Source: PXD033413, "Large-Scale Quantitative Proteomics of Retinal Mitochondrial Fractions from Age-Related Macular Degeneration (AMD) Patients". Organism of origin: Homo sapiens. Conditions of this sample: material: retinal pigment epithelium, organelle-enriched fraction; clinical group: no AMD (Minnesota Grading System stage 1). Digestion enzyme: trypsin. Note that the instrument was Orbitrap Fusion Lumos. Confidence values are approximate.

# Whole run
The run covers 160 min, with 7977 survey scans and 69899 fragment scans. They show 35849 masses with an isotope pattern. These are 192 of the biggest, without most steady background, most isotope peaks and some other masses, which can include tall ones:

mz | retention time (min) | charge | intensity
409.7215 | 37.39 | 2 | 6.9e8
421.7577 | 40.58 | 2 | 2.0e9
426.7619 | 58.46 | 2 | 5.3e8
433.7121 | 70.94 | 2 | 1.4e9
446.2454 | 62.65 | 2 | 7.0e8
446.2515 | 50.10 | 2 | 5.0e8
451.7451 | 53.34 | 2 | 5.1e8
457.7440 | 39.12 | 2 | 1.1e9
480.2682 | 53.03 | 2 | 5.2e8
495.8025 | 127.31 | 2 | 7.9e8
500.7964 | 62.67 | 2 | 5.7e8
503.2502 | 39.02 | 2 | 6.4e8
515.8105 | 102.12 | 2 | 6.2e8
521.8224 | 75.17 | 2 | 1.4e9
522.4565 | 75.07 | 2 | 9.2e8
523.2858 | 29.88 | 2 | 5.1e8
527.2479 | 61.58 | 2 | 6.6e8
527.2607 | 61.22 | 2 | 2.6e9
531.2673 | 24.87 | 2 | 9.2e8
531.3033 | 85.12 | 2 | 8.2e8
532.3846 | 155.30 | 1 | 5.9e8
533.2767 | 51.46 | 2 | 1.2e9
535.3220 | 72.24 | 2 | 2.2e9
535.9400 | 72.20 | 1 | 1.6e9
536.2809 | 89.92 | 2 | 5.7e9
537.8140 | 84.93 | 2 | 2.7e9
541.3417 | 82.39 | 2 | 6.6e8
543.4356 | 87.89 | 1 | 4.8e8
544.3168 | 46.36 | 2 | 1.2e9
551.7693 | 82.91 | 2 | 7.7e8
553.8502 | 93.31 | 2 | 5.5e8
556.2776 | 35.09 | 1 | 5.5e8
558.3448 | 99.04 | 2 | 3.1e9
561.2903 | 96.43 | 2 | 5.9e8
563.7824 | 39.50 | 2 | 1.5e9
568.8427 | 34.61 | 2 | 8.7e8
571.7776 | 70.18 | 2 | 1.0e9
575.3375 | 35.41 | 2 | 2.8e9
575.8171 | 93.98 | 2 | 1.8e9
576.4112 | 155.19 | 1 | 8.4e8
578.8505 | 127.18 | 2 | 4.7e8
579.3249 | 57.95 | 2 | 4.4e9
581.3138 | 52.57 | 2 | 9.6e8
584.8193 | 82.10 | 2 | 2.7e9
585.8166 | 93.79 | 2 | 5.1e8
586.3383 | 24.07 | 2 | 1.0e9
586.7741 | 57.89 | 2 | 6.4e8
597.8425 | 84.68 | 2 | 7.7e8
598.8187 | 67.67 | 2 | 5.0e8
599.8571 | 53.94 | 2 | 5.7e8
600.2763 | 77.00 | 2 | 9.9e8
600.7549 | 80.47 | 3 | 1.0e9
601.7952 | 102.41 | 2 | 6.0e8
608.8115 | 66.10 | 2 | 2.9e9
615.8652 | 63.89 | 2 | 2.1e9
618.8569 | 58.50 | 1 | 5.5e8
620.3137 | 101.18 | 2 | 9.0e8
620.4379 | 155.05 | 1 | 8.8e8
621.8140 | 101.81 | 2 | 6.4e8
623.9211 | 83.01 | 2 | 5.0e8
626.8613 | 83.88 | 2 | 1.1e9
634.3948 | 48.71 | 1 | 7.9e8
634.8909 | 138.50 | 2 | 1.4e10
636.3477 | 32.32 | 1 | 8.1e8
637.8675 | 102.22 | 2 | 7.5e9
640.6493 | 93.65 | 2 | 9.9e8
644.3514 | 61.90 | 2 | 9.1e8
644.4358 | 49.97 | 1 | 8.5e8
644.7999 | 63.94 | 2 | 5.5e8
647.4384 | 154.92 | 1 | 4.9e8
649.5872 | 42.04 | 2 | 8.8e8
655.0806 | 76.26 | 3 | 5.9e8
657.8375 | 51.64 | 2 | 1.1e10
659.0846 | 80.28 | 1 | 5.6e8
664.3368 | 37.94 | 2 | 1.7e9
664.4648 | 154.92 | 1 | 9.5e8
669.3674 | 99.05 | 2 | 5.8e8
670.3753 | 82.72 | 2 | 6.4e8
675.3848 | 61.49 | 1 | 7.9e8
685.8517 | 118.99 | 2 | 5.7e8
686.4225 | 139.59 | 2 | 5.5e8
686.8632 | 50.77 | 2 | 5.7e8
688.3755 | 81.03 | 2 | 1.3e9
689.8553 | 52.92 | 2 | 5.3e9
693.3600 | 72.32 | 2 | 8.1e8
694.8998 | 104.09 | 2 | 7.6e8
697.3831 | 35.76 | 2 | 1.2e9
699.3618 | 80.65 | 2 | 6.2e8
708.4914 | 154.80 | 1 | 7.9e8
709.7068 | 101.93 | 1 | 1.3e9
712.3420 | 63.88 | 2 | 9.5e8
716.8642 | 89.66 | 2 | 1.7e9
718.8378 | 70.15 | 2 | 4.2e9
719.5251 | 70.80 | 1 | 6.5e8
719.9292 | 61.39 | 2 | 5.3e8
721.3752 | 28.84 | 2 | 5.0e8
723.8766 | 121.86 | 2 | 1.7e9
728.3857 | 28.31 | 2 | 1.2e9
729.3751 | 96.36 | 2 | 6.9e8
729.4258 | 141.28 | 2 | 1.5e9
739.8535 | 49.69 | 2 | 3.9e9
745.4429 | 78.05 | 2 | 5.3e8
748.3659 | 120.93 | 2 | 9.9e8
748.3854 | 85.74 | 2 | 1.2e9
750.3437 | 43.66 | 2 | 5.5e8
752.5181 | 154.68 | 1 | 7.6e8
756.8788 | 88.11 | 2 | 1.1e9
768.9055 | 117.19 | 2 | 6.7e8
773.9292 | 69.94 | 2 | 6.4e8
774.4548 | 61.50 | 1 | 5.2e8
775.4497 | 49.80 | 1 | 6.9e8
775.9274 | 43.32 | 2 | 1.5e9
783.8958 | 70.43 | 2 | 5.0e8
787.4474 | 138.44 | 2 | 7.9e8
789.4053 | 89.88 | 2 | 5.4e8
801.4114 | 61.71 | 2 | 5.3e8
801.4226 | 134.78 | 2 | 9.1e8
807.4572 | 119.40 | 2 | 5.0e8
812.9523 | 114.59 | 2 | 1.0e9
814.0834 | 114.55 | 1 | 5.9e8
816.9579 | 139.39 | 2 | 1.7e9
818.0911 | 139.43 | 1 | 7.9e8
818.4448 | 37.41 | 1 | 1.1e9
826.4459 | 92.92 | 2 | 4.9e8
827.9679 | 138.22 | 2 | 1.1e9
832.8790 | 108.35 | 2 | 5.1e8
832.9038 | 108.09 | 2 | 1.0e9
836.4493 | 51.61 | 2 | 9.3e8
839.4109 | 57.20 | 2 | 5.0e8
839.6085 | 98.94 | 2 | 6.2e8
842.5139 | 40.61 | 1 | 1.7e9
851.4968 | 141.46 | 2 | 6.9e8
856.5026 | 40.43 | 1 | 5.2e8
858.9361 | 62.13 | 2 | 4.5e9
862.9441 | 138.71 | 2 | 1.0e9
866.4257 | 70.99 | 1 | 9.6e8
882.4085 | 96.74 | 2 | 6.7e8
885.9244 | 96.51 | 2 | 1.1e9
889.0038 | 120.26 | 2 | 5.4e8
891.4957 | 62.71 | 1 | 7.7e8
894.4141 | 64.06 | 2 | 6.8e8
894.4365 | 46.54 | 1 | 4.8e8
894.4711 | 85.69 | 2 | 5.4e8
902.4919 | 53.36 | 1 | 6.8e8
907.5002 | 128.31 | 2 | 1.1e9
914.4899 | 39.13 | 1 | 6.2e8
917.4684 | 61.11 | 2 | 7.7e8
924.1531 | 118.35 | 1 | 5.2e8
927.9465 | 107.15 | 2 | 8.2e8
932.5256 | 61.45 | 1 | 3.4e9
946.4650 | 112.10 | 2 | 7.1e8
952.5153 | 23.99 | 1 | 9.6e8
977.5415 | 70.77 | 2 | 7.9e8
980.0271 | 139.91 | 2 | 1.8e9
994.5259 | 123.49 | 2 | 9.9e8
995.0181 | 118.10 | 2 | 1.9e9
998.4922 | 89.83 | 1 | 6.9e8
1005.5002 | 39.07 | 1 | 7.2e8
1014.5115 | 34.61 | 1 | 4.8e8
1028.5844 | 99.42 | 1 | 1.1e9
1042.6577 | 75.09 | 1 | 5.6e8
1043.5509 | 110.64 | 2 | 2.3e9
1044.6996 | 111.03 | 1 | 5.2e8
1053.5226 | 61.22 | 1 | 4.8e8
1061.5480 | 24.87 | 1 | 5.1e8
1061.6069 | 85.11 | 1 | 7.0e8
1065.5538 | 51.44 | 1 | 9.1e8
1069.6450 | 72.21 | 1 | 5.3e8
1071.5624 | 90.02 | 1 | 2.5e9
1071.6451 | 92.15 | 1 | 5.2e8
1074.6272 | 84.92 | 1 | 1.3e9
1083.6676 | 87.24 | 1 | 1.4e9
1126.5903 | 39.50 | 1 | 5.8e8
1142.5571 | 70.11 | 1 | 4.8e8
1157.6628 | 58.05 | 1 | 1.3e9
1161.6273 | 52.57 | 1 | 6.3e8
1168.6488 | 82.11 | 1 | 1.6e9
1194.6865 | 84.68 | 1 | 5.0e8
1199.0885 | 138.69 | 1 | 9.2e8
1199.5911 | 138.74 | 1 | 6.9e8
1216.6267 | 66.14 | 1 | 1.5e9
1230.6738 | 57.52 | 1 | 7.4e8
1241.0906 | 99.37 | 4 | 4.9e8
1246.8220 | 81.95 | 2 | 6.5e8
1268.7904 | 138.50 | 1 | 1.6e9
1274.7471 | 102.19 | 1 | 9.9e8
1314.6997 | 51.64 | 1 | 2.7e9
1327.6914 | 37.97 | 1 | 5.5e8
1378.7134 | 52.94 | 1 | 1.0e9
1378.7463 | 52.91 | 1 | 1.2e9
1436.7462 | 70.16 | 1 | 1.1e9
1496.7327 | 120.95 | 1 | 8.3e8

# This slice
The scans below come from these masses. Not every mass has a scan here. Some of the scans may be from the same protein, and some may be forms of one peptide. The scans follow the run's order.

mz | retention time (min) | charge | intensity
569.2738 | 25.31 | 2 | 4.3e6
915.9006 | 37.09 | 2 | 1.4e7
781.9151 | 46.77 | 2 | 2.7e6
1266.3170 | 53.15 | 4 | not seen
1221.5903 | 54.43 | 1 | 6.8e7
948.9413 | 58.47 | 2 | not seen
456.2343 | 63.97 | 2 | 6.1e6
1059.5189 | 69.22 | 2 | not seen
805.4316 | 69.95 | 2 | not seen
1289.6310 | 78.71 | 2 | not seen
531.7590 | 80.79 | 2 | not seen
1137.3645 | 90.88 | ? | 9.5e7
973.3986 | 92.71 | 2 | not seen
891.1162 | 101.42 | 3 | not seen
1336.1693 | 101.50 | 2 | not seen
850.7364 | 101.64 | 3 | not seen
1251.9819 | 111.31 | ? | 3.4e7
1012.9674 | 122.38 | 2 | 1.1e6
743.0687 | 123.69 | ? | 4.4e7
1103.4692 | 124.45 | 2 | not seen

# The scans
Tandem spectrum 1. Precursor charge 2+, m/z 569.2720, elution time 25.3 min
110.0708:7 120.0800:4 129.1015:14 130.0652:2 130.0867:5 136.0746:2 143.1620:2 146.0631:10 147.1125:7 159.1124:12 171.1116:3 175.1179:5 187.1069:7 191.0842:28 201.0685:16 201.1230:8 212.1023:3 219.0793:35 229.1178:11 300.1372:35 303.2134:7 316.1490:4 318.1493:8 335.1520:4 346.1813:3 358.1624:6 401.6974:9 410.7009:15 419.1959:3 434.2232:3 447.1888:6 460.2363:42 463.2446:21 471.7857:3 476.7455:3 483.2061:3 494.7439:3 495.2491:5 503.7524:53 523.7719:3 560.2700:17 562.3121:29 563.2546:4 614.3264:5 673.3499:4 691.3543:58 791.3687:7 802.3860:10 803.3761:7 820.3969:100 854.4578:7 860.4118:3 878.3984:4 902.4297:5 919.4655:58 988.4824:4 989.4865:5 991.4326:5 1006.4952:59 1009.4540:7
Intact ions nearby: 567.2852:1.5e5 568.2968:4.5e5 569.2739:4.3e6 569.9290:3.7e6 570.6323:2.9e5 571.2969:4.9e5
Ranked matches:
1) MSVEEVC[Carbamidomethyl]RK (prob. 0.99)
Protein: Sodium/potassium-transporting ATPase subunit alpha-3 (ATP1A3, P13637)
Assignments: [(129.1015, "y1-H2O"), (130.0867, "y1-NH3"), (147.1125, "y1"), (159.1124, "int(SV-CO)"), (187.1069, "int(SV)"), (191.0842, "a2"), (201.0685, "b2-H2O"), (201.1230, "int(VE-CO)"), (219.0793, "b2"), (229.1178, "int(VE)"), (300.1372, "b3-H2O"), (303.2134, "y2"), (316.1490, "int(SVE)"), (318.1493, "b3"), (346.1813, "y5 2+"), (358.1624, "int(VEE)"), (401.6974, "y6-H2O 2+"), (410.7009, "y6 2+"), (419.1959, "a4"), (447.1888, "b4"), (460.2363, "y7 2+"), (463.2446, "y3"), (494.7439, "y8-H2O 2+"), (503.7524, "y8 2+"), (560.2700, "precursor-H2O 2+"), (562.3121, "y4"), (673.3499, "y5-H2O"), (691.3543, "y5"), (802.3860, "y6-H2O"), (803.3761, "y6-NH3"), (820.3969, "y6"), (919.4655, "y7"), (988.4824, "y8-H2O"), (991.4326, "b8"), (1006.4952, "y8")]

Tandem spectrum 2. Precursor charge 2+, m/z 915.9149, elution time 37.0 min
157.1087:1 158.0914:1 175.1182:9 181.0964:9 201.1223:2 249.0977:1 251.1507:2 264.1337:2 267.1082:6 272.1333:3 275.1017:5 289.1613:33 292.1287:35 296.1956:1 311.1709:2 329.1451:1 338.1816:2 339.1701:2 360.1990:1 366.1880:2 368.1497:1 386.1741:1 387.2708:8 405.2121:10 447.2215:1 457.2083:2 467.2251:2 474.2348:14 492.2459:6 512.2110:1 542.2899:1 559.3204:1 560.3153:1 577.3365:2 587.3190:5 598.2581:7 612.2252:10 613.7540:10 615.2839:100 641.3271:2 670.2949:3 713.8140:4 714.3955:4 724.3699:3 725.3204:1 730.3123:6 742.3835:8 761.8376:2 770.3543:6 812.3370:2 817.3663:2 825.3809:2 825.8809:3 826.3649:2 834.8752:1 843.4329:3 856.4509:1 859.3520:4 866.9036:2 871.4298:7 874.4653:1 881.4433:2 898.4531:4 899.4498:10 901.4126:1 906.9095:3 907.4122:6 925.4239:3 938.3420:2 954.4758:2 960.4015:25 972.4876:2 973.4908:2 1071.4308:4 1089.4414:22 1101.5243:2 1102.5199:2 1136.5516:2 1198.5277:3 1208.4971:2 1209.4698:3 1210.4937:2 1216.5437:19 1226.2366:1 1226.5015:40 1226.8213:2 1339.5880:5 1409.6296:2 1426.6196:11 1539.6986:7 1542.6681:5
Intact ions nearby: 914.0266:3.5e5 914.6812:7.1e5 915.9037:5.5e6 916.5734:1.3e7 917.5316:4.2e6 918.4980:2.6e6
Ranked matches:
1) YQLSIHETEDPNDNR (prob. 0.99)
Protein: Sodium/potassium-transporting ATPase subunit alpha-3 (ATP1A3, P13637)
Assignments: [(157.1087, "y1-H2O"), (158.0914, "y1-NH3"), (175.1182, "y1"), (201.1223, "int(LS)"), (249.0977, "int(HE-H2O)"), (251.1507, "int(IH)"), (264.1337, "a2"), (267.1082, "int(HE)"), (272.1333, "y2-NH3"), (275.1017, "b2-NH3"), (289.1613, "y2"), (292.1287, "b2"), (338.1816, "int(SIH)"), (386.1741, "y3-H2O"), (405.2121, "b3"), (467.2251, "int(SIHE)"), (474.2348, "b4-H2O"), (492.2459, "b4"), (587.3190, "b5-H2O"), (598.2581, "y5-NH3"), (613.7540, "y10 2+"), (615.2839, "y5"), (670.2949, "y11 2+"), (713.8140, "y12 2+"), (714.3955, "a6"), (724.3699, "b6-H2O"), (730.3123, "y6"), (742.3835, "b6"), (761.8376, "y13-NH3 2+"), (770.3543, "y13 2+"), (825.3809, "y14-H2O 2+"), (825.8809, "y14-H2O 2+ 13C"), (843.4329, "a7"), (859.3520, "y7"), (871.4298, "b7"), (906.9095, "precursor-H2O 2+"), (907.4122, "precursor-H2O 2+ 13C"), (954.4758, "b8-H2O"), (960.4015, "y8"), (1071.4308, "y9-H2O"), (1089.4414, "y9"), (1101.5243, "b9"), (1102.5199, "b9 13C"), (1198.5277, "b10-H2O"), (1208.4971, "y10-H2O"), (1209.4698, "y10-NH3"), (1216.5437, "b10"), (1226.5015, "y10"), (1339.5880, "y11"), (1409.6296, "b12-H2O"), (1426.6196, "y12"), (1539.6986, "y13"), (1542.6681, "b13")]

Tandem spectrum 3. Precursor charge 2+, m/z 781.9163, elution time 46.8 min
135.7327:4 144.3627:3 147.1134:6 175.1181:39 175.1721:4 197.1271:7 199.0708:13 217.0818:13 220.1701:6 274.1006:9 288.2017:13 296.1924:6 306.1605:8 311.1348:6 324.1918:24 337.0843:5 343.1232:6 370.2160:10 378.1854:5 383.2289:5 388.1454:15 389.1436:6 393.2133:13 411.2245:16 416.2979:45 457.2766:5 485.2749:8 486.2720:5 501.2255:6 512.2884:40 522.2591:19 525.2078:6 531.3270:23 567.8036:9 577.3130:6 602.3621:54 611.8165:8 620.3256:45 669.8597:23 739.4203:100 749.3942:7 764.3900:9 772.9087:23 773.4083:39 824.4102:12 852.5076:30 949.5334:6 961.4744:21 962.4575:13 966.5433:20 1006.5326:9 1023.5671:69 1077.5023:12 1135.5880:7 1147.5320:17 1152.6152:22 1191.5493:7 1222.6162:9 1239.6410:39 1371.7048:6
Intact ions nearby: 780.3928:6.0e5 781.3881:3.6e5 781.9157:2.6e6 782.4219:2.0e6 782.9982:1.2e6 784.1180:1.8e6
Ranked matches:
1) [Gln->pyro-Glu]-QLVSEGNIHADKIR (prob. 0.99)
Protein: Spectrin beta chain, non-erythrocytic 2 (SPTBN2, O15020)
Assignments: [(175.1181, "y1"), (197.1271, "a2"), (199.0708, "int(SE-H2O)"), (217.0818, "int(SE)"), (288.2017, "y2"), (296.1924, "a3"), (324.1918, "b3"), (383.2289, "a4"), (388.1454, "int(SEGN)"), (393.2133, "b4-H2O"), (411.2245, "b4"), (416.2979, "y3"), (512.2884, "y9 2+"), (522.2591, "b5-H2O"), (531.3270, "y4"), (567.8036, "y10-H2O 2+"), (602.3621, "y5"), (611.8165, "y11-NH3 2+"), (620.3256, "y11 2+"), (669.8597, "y12 2+"), (739.4203, "y6"), (772.9087, "precursor-H2O 2+"), (773.4083, "precursor-NH3 2+"), (824.4102, "b8"), (852.5076, "y7"), (949.5334, "y8-NH3"), (961.4744, "b9"), (966.5433, "y8"), (1006.5326, "y9-NH3"), (1023.5671, "y9"), (1135.5880, "y10-NH3"), (1147.5320, "b11"), (1152.6152, "y10"), (1222.6162, "y11-NH3"), (1239.6410, "y11"), (1371.7048, "b13-NH3")]

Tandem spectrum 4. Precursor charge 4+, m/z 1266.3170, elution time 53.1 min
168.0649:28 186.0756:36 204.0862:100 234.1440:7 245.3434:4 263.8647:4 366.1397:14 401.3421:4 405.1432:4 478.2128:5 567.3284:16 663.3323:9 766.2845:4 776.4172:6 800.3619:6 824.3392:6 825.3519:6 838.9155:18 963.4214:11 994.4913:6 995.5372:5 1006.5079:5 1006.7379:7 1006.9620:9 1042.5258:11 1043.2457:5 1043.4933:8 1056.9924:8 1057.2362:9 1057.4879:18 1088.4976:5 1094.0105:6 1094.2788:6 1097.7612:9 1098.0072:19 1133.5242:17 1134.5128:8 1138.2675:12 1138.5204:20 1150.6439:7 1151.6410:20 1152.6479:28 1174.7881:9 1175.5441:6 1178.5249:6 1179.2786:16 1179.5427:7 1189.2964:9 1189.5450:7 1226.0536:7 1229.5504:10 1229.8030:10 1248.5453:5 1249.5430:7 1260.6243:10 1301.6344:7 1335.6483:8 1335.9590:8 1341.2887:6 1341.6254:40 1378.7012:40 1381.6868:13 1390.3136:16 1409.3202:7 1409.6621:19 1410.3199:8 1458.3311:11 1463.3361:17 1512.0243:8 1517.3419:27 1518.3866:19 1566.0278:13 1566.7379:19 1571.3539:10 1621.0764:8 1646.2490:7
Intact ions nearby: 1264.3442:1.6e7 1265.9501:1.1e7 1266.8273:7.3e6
Ranked matches:
1) VVRPDSELGERPPEDNQSFQYDHEAFLGKEDSK, glycosylated (about 1241 Da of glycan, composition uncertain), taking the precursor as the M+2 isotope peak (prob. 0.90)
Protein: Reticulocalbin-1 (RCN1, Q15293)
Assignments: [(168.0649, "ox HexNAc-2H2O"), (186.0756, "ox HexNAc-H2O"), (204.0862, "ox HexNAc"), (234.1440, "y2"), (366.1397, "ox HexHexNAc"), (478.2128, "y4"), (567.3284, "b5"), (663.3323, "y6"), (776.4172, "y7"), (838.9155, "b15 2+"), (994.4913, "b18-H2O 2+"), (1056.9924, "Y2 4+"), (1057.2362, "Y2 4+ 13C"), (1057.4879, "Y2 4+ 13C2"), (1178.5249, "Y5 4+"), (1260.6243, "y11"), (1341.2887, "Y1 3+")]

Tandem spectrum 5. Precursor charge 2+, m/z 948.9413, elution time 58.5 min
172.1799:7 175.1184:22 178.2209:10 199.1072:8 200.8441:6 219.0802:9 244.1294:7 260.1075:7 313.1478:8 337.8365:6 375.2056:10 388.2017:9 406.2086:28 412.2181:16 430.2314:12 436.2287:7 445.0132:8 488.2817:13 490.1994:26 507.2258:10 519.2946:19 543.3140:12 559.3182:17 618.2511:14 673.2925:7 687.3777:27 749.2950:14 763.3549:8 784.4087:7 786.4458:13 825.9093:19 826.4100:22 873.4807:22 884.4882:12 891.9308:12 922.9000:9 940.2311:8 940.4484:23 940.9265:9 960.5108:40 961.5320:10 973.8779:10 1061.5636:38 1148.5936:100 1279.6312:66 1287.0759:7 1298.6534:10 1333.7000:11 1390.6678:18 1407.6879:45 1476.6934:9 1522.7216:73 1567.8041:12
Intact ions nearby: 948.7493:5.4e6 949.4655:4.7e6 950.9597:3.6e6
Ranked matches:
1) DMKDQMSTSSVQALAER (prob. 0.99)
Protein: Syntaxin-6 (STX6, O43752)
Assignments: [(175.1184, "y1"), (219.0802, "a2"), (244.1294, "int(KD)"), (260.1075, "int(QM)"), (488.2817, "y4"), (490.1994, "b4"), (559.3182, "y5"), (618.2511, "b5"), (687.3777, "y6"), (749.2950, "b6"), (786.4458, "y7"), (825.9093, "y15 2+"), (826.4100, "y15 2+ 13C"), (873.4807, "y8"), (960.5108, "y9"), (1061.5636, "y10"), (1148.5936, "y11"), (1279.6312, "y12"), (1390.6678, "y13-NH3"), (1407.6879, "y13"), (1522.7216, "y14")]

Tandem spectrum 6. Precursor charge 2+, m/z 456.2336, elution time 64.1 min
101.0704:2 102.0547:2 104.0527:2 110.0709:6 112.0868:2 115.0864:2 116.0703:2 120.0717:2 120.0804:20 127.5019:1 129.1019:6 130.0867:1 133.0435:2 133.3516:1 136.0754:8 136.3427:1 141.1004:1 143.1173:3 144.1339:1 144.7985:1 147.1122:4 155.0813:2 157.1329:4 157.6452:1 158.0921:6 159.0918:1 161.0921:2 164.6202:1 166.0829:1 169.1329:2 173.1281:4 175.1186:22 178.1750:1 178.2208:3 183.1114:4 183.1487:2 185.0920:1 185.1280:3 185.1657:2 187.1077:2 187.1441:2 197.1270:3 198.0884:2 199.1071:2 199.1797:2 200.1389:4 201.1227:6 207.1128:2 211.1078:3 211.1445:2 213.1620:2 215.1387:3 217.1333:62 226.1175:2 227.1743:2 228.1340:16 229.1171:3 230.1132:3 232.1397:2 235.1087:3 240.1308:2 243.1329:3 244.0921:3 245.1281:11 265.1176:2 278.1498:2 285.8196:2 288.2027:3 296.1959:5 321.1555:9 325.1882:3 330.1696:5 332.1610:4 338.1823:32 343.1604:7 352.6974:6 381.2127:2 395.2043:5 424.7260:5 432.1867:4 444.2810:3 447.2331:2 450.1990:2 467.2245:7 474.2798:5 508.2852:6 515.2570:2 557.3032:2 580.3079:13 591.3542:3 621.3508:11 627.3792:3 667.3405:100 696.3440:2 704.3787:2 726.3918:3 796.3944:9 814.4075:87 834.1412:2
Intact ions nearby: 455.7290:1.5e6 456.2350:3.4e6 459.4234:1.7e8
Ranked matches:
1) PFSLEYR (prob. 0.99)
Protein: Inorganic pyrophosphatase (PPA1, Q15181)
Assignments: [(102.0547, "imm. E"), (112.0868, "imm. R-NH3"), (120.0804, "imm. F"), (136.0754, "imm. Y"), (158.0921, "y1-NH3"), (173.1281, "int(SL-CO)"), (175.1186, "y1"), (183.1114, "int(SL-H2O)"), (201.1227, "int(SL)"), (207.1128, "int(FS-CO)"), (215.1387, "int(LE-CO)"), (217.1333, "a2"), (235.1087, "int(FS)"), (243.1329, "int(LE)"), (245.1281, "b2"), (321.1555, "y2-NH3"), (332.1610, "b3"), (338.1823, "y2"), (447.2331, "precursor-H2O 2+"), (450.1990, "y3-NH3"), (467.2245, "y3"), (580.3079, "y4"), (667.3405, "y5"), (796.3944, "y6-H2O"), (814.4075, "y6")]

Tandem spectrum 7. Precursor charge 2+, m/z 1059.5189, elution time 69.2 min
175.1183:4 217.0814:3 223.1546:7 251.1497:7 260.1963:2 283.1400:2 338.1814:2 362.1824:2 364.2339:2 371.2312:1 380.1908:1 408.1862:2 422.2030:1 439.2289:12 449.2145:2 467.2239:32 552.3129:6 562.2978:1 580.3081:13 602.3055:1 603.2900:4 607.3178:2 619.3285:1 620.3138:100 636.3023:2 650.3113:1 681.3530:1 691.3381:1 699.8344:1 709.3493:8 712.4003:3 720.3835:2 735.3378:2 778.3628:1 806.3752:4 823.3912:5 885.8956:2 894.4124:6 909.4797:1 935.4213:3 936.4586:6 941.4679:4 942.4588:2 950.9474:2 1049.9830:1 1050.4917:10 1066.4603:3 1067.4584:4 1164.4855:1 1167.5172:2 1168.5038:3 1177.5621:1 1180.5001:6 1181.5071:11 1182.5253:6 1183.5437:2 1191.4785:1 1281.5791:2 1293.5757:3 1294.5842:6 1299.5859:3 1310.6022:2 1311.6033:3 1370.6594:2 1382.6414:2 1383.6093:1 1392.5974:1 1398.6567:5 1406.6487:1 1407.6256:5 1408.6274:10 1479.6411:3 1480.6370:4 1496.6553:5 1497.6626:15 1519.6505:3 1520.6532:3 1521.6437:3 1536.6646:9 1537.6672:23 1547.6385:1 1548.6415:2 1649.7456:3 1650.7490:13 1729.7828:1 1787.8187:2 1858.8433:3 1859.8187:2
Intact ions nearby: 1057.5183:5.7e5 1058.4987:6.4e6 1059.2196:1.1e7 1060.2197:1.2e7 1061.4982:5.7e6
Ranked matches:
1) IVDRIDNDGD[Dehydrated]GFVTTEELK (prob. 0.35)
Protein: Reticulocalbin-1 (RCN1, Q15293), if the peptide is right
Assignments: [(260.1963, "y2"), (371.2312, "y3-H2O"), (602.3055, "y5-NH3"), (619.3285, "y5"), (650.3113, "b12 2+"), (699.8344, "b13 2+"), (712.4003, "b6"), (720.3835, "y6"), (941.4679, "b8"), (1177.5621, "y11"), (1281.5791, "b12-H2O"), (1299.5859, "b12"), (1370.6594, "a13"), (1398.6567, "b13"), (1406.6487, "y13"), (1521.6437, "y14"), (1729.7828, "b16"), (1858.8433, "b17")]

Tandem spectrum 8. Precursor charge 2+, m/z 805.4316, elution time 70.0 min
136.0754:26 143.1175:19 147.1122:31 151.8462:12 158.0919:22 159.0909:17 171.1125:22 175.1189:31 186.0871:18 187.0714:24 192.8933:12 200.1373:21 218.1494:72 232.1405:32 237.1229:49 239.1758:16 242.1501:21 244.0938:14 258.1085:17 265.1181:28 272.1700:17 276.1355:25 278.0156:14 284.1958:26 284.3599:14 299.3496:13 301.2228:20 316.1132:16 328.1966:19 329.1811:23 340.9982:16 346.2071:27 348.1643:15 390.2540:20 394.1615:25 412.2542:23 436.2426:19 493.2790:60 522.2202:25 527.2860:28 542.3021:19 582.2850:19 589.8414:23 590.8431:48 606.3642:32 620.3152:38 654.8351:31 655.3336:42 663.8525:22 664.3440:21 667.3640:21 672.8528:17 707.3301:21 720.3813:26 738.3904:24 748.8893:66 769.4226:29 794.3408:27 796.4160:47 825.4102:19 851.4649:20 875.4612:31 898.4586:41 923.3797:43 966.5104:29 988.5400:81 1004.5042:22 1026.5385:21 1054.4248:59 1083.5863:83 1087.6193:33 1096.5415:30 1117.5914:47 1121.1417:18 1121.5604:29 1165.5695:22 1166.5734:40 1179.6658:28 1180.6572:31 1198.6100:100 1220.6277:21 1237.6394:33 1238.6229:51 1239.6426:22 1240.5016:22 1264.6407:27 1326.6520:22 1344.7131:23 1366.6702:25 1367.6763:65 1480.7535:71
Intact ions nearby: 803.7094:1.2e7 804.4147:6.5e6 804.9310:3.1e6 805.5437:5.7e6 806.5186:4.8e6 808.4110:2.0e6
Ranked matches:
1) LGLQDGKEYLFQAK (prob. 0.99)
Protein: Spectrin beta chain, non-erythrocytic 2 (SPTBN2, O15020)
Assignments: [(136.0754, "imm. Y"), (143.1175, "a2"), (147.1122, "y1"), (171.1125, "b2"), (200.1373, "y2-H2O"), (218.1494, "y2"), (284.1958, "b3"), (328.1966, "y3-H2O"), (329.1811, "y3-NH3"), (346.2071, "y3"), (412.2542, "b4"), (493.2790, "y4"), (527.2860, "b5"), (542.3021, "y9 2+"), (606.3642, "y5"), (654.8351, "y11-H2O 2+"), (655.3336, "y11-NH3 2+"), (720.3813, "y12 2+"), (748.8893, "y13 2+"), (769.4226, "y6"), (796.4160, "precursor-H2O 2+"), (898.4586, "y7"), (1004.5042, "b9"), (1083.5863, "y9"), (1117.5914, "b10"), (1198.6100, "y10"), (1264.6407, "b11"), (1326.6520, "y11")]

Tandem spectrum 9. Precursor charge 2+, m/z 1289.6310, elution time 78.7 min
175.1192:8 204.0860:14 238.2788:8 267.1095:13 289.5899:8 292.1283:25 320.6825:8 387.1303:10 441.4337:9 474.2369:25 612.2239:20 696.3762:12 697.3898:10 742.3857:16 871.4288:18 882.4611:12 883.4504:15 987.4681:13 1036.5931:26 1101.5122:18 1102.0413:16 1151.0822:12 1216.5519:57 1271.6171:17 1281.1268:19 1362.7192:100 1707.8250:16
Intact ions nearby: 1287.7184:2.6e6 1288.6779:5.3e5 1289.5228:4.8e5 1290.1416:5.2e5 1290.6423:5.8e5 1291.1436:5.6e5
Against scan 2, the neutral mass is about 747.43 Da heavier. The peaks in common include that scan's b2, b6, b7, b9 and b10. Shifted by that mass, divided by the ion's charge: scan 2's y2 to 1036.5931 (y8 here), y5 to 1362.7192 (y11 here), y8 to 1707.8250 (y14 here), y10 2+ to 987.4681 (y16 2+ here).
Ranked matches:
1) YQLSIHETEDPNDNRYLLVMK (prob. 0.90)
Protein: Sodium/potassium-transporting ATPase subunit alpha-3 (ATP1A3, P13637)
Assignments: [(267.1095, "int(HE)"), (292.1283, "b2"), (474.2369, "b4-H2O"), (742.3857, "b6"), (871.4288, "b7"), (987.4681, "y16 2+"), (1036.5931, "y8"), (1101.5122, "b9"), (1216.5519, "b10"), (1281.1268, "precursor-NH3 2+"), (1362.7192, "y11"), (1707.8250, "y14")]

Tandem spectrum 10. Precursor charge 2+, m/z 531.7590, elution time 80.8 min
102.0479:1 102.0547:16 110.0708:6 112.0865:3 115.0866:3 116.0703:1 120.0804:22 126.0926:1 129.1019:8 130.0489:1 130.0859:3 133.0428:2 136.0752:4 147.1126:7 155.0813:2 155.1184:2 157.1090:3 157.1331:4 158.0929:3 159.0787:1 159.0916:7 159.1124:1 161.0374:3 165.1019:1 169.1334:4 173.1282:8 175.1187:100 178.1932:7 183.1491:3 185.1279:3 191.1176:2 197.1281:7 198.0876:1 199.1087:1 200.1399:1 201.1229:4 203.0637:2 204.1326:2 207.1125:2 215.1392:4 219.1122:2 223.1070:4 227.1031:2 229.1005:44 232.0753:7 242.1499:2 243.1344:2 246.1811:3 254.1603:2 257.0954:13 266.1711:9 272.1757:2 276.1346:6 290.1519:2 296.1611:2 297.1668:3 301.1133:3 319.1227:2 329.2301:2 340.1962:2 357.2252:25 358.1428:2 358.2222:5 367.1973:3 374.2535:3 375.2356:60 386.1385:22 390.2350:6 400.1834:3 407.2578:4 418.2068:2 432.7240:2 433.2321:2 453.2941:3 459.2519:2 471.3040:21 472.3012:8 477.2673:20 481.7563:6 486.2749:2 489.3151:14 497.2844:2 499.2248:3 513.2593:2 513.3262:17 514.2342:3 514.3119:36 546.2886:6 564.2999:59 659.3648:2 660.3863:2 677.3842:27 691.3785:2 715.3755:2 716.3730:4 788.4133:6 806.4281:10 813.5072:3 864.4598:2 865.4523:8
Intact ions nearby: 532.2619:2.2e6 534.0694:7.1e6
Ranked matches:
1) C[Pyro-carbamidomethyl]IELSSGSVK (prob. 0.75)
Protein: Sodium/potassium-transporting ATPase subunit alpha-3 (ATP1A3, P13637), if the peptide is right
Assignments: [(102.0547, "imm. E"), (129.1019, "y1-H2O"), (130.0859, "y1-NH3"), (147.1126, "y1"), (229.1005, "a2"), (246.1811, "y2"), (257.0954, "b2"), (319.1227, "int(SSGS)"), (358.1428, "a3"), (386.1385, "b3"), (390.2350, "y4"), (459.2519, "y5-H2O"), (477.2673, "y5"), (499.2248, "b4"), (546.2886, "y6-H2O"), (564.2999, "y6"), (677.3842, "y7"), (788.4133, "y8-H2O"), (806.4281, "y8")]

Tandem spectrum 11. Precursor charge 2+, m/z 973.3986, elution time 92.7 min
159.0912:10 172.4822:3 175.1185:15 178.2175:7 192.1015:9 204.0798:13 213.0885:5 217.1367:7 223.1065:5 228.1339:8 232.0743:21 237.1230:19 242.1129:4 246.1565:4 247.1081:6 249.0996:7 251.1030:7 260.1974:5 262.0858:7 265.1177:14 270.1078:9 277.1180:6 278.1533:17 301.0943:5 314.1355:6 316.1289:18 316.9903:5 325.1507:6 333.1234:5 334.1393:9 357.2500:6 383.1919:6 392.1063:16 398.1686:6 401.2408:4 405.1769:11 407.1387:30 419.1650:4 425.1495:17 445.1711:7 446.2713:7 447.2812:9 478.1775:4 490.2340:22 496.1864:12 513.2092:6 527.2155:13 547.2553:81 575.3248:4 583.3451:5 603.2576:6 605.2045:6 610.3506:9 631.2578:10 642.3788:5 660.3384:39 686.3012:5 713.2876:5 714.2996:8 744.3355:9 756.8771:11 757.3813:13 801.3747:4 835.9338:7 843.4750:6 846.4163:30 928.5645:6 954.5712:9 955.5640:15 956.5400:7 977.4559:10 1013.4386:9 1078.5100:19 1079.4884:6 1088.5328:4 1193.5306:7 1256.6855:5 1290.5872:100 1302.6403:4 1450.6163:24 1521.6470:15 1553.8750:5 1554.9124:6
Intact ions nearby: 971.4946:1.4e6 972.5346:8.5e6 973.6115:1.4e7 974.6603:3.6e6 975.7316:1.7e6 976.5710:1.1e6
Ranked matches:
1) YTC[Carbamidomethyl]AC[Carbamidomethyl]PDTMWLGPDMK (prob. 0.99)
Protein: Low-density lipoprotein receptor-related protein 8 (LRP8, Q14114)
Assignments: [(159.0912, "imm. W"), (204.0798, "int(C[Carbamidomethyl]A-CO)"), (213.0885, "int(PD)"), (232.0743, "int(C[Carbamidomethyl]A)"), (237.1230, "a2"), (247.1081, "b2-H2O"), (262.0858, "int(TC[Carbamidomethyl])"), (265.1177, "b2"), (270.1078, "int(GPD)"), (278.1533, "y2"), (314.1355, "int(PDT)"), (333.1234, "int(TC[Carbamidomethyl]A)"), (383.1919, "int(LGPD)"), (392.1063, "int(C[Carbamidomethyl]AC[Carbamidomethyl])"), (407.1387, "b3-H2O"), (425.1495, "b3"), (478.1775, "b4-H2O"), (490.2340, "y4"), (496.1864, "b4"), (547.2553, "y5"), (631.2578, "int(PDTMW)"), (660.3384, "y6"), (744.3355, "int(PDTMWL)"), (846.4163, "y7"), (977.4559, "y8"), (1078.5100, "y9"), (1193.5306, "y10"), (1290.5872, "y11"), (1450.6163, "y12"), (1521.6470, "y13")]

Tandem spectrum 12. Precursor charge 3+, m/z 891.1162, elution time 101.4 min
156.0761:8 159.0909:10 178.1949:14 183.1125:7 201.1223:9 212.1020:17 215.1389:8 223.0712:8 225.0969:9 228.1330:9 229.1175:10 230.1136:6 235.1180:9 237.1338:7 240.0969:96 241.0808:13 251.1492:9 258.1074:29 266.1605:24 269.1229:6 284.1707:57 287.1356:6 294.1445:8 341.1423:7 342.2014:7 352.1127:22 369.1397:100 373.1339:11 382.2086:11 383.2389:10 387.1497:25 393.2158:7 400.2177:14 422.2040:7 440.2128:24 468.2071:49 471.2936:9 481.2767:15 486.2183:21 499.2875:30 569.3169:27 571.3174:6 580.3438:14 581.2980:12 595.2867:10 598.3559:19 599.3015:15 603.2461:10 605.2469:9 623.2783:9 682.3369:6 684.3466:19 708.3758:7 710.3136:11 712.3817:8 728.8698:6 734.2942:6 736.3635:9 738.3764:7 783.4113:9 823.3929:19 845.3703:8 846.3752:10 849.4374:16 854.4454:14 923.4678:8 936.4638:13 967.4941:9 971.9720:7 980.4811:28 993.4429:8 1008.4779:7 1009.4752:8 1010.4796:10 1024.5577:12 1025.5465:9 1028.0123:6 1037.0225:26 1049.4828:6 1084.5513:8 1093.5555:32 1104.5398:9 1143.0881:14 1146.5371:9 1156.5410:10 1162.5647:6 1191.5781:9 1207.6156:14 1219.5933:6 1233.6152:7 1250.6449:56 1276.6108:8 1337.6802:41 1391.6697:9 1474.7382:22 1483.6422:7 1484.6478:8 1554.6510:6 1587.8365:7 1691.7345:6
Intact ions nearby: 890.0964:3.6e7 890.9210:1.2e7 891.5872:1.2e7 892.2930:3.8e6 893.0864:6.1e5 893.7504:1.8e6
Ranked matches:
1) EQEVLIDEQLHSPEGLAVDWVHK (prob. 0.99)
Protein: Low-density lipoprotein receptor-related protein 8 (LRP8, Q14114)
Assignments: [(159.0909, "imm. W"), (201.1223, "int(EV-CO)"), (225.0969, "int(HS)"), (229.1175, "int(EV)"), (230.1136, "a2"), (237.1338, "int(VH)"), (240.0969, "b2-H2O"), (241.0808, "b2-NH3"), (251.1492, "int(LH)"), (258.1074, "b2"), (266.1605, "y2-H2O"), (284.1707, "y2"), (342.2014, "int(EVL)"), (369.1397, "b3-H2O"), (373.1339, "int(DEQ)"), (383.2389, "y3"), (387.1497, "b3"), (468.2071, "b4-H2O"), (486.2183, "b4"), (569.3169, "y4"), (599.3015, "b5"), (684.3466, "y5"), (712.3817, "b6"), (728.8698, "y13-H2O 2+"), (783.4113, "y6"), (849.4374, "y15-H2O 2+"), (854.4454, "y7"), (971.9720, "y17-NH3 2+"), (980.4811, "y17 2+"), (1024.5577, "y9"), (1028.0123, "y18-H2O 2+"), (1037.0225, "y18 2+"), (1084.5513, "y19-H2O 2+"), (1093.5555, "y19 2+"), (1143.0881, "y20 2+"), (1207.6156, "y21 2+"), (1233.6152, "y11-NH3"), (1250.6449, "y11"), (1337.6802, "y12"), (1474.7382, "y13")]

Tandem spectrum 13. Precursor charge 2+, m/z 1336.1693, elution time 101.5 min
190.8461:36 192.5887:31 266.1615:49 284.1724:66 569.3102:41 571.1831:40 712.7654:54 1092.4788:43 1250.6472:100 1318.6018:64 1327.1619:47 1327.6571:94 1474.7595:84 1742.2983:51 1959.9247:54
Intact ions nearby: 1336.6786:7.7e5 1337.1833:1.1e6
Same neutral mass as scan 12, at another charge and at about the same time. Shared peaks include scan 12's y2, y4, y11 and y13.
Ranked matches:
1) EQEVLIDEQLHSPEGLAVDWVHK (prob. 0.60)
Protein: Low-density lipoprotein receptor-related protein 8 (LRP8, Q14114), if the peptide is right
Assignments: [(266.1615, "y2-H2O"), (284.1724, "y2"), (569.3102, "y4"), (1250.6472, "y11"), (1327.1619, "precursor-H2O 2+"), (1327.6571, "precursor-NH3 2+"), (1474.7595, "y13"), (1959.9247, "y17")]

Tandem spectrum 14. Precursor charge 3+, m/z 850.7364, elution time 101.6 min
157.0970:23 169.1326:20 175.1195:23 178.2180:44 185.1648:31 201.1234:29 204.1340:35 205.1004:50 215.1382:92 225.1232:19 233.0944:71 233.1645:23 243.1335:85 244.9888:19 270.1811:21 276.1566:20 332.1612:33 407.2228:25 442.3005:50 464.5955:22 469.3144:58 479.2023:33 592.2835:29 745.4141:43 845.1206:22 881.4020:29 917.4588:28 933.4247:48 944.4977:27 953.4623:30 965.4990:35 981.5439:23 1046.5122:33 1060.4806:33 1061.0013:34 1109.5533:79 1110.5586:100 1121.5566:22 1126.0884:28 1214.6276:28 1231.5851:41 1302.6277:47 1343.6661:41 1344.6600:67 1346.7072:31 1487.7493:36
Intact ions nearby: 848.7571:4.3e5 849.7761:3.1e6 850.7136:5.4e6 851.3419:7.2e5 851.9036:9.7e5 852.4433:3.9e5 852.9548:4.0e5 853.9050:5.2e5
Ranked matches:
1) TMVVSGAAGAC[Carbamidomethyl]GSVAGQIGHFLGC[Carbamidomethyl]SR (prob. 0.90)
Protein: Prostaglandin reductase 2 (PTGR2, Q8N8N7)
Assignments: [(175.1195, "y1"), (205.1004, "a2"), (233.0944, "b2"), (332.1612, "b3"), (479.2023, "y4"), (592.2835, "y5"), (933.4247, "y8"), (1046.5122, "y9"), (1060.4806, "y22 2+"), (1231.5851, "y11"), (1302.6277, "y12")]

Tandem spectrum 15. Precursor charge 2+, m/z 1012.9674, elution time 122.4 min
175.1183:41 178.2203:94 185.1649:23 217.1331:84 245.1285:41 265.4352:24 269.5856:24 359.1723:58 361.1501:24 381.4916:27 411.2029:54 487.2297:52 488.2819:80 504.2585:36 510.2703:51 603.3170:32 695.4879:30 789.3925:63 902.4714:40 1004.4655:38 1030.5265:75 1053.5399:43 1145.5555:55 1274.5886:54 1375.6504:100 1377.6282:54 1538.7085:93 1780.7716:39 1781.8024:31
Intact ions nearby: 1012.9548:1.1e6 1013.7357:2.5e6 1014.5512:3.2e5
Ranked matches:
1) PFNQYTEDQIWDALER (prob. 0.99)
Protein: ATP-binding cassette sub-family C member 5 (ABCC5, O15440)
Assignments: [(175.1183, "y1"), (217.1331, "a2"), (245.1285, "b2"), (359.1723, "b3"), (487.2297, "b4"), (488.2819, "y4"), (603.3170, "y5"), (789.3925, "y6"), (902.4714, "y7"), (1004.4655, "precursor-NH3 2+"), (1030.5265, "y8"), (1145.5555, "y9"), (1274.5886, "y10"), (1375.6504, "y11"), (1538.7085, "y12")]

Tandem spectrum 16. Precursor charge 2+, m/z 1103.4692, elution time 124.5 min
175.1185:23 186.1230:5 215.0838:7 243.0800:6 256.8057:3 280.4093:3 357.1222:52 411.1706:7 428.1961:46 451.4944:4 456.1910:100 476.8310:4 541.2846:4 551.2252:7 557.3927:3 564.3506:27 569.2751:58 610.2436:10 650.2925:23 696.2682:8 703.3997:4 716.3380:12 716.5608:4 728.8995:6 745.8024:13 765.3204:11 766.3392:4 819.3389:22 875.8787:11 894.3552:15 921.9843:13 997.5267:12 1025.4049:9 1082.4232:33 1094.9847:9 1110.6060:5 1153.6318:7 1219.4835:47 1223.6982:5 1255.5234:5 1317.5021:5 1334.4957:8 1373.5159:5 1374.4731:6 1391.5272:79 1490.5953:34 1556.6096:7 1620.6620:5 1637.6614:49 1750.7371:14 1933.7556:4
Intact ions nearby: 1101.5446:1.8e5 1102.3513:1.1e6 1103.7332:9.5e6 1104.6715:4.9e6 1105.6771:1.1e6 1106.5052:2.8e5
Ranked matches:
1) C[Pyro-carbamidomethyl]VNVIFVGDHGMEDVTC[Carbamidomethyl]DR (prob. 0.75)
Protein: Autotaxin (ENPP2, Q13822), if the peptide is right
Assignments: [(175.1185, "y1"), (215.0838, "a2"), (243.0800, "b2"), (357.1222, "b3"), (428.1961, "a4"), (456.1910, "b4"), (551.2252, "y4"), (569.2751, "b5"), (610.2436, "y10 2+"), (650.2925, "y5"), (696.2682, "y12 2+"), (716.3380, "b6"), (745.8024, "y13 2+"), (765.3204, "y6"), (819.3389, "y14 2+"), (875.8787, "y15 2+"), (894.3552, "y7"), (1025.4049, "y8"), (1082.4232, "y9"), (1219.4835, "y10"), (1334.4957, "y11"), (1373.5159, "y12-H2O"), (1391.5272, "y12"), (1490.5953, "y13"), (1637.6614, "y14"), (1750.7371, "y15")]

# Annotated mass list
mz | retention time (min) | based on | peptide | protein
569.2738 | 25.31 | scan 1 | MSVEEVC[Carbamidomethyl]RK | ATP1A3
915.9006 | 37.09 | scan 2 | YQLSIHETEDPNDNR | ATP1A3
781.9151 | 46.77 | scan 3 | [Gln->pyro-Glu]-QLVSEGNIHADKIR | SPTBN2
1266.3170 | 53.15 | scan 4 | VVRPDSELGERPPEDNQSFQYDHEAFLGKEDSK plus an N-glycan near 1241 Da; its composition is open, taking the precursor as the M+2 isotope peak | RCN1
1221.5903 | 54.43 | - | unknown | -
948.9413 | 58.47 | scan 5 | DMKDQMSTSSVQALAER | STX6
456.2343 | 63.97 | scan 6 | PFSLEYR | PPA1
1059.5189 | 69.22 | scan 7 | IVDRIDNDGD[Dehydrated]GFVTTEELK (only a guess) | RCN1, if the peptide is right
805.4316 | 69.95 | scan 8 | LGLQDGKEYLFQAK | SPTBN2
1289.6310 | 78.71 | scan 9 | YQLSIHETEDPNDNRYLLVMK | ATP1A3
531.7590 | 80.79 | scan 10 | C[Pyro-carbamidomethyl]IELSSGSVK (uncertain) | ATP1A3, if the peptide is right
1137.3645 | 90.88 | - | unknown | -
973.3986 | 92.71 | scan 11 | YTC[Carbamidomethyl]AC[Carbamidomethyl]PDTMWLGPDMK | LRP8
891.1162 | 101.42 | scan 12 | EQEVLIDEQLHSPEGLAVDWVHK | LRP8
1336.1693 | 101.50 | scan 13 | EQEVLIDEQLHSPEGLAVDWVHK (uncertain) | LRP8, if the peptide is right
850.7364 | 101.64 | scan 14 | TMVVSGAAGAC[Carbamidomethyl]GSVAGQIGHFLGC[Carbamidomethyl]SR | PTGR2
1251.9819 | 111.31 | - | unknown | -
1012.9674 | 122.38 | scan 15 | PFNQYTEDQIWDALER | ABCC5
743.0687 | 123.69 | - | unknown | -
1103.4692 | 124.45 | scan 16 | C[Pyro-carbamidomethyl]VNVIFVGDHGMEDVTC[Carbamidomethyl]DR (uncertain) | ENPP2, if the peptide is right

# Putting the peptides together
- Scans 1, 2 and 9: 3 peptides of Sodium/potassium-transporting ATPase subunit alpha-3 (ATP1A3, P13637). These scans cover residues 36-44 and 478-498 of its 1013 residues. Scan 10 may belong here too.
- Scans 3 and 8: 2 peptides of Spectrin beta chain, non-erythrocytic 2 (SPTBN2, O15020). These scans cover residues 1237-1250 and 2298-2311 of its 2390 residues.
- Scans 11 and 12: 2 peptides of Low-density lipoprotein receptor-related protein 8 (LRP8, Q14114). These scans cover residues 487-509 and 717-732 of its 963 residues. Scan 13 may belong here too.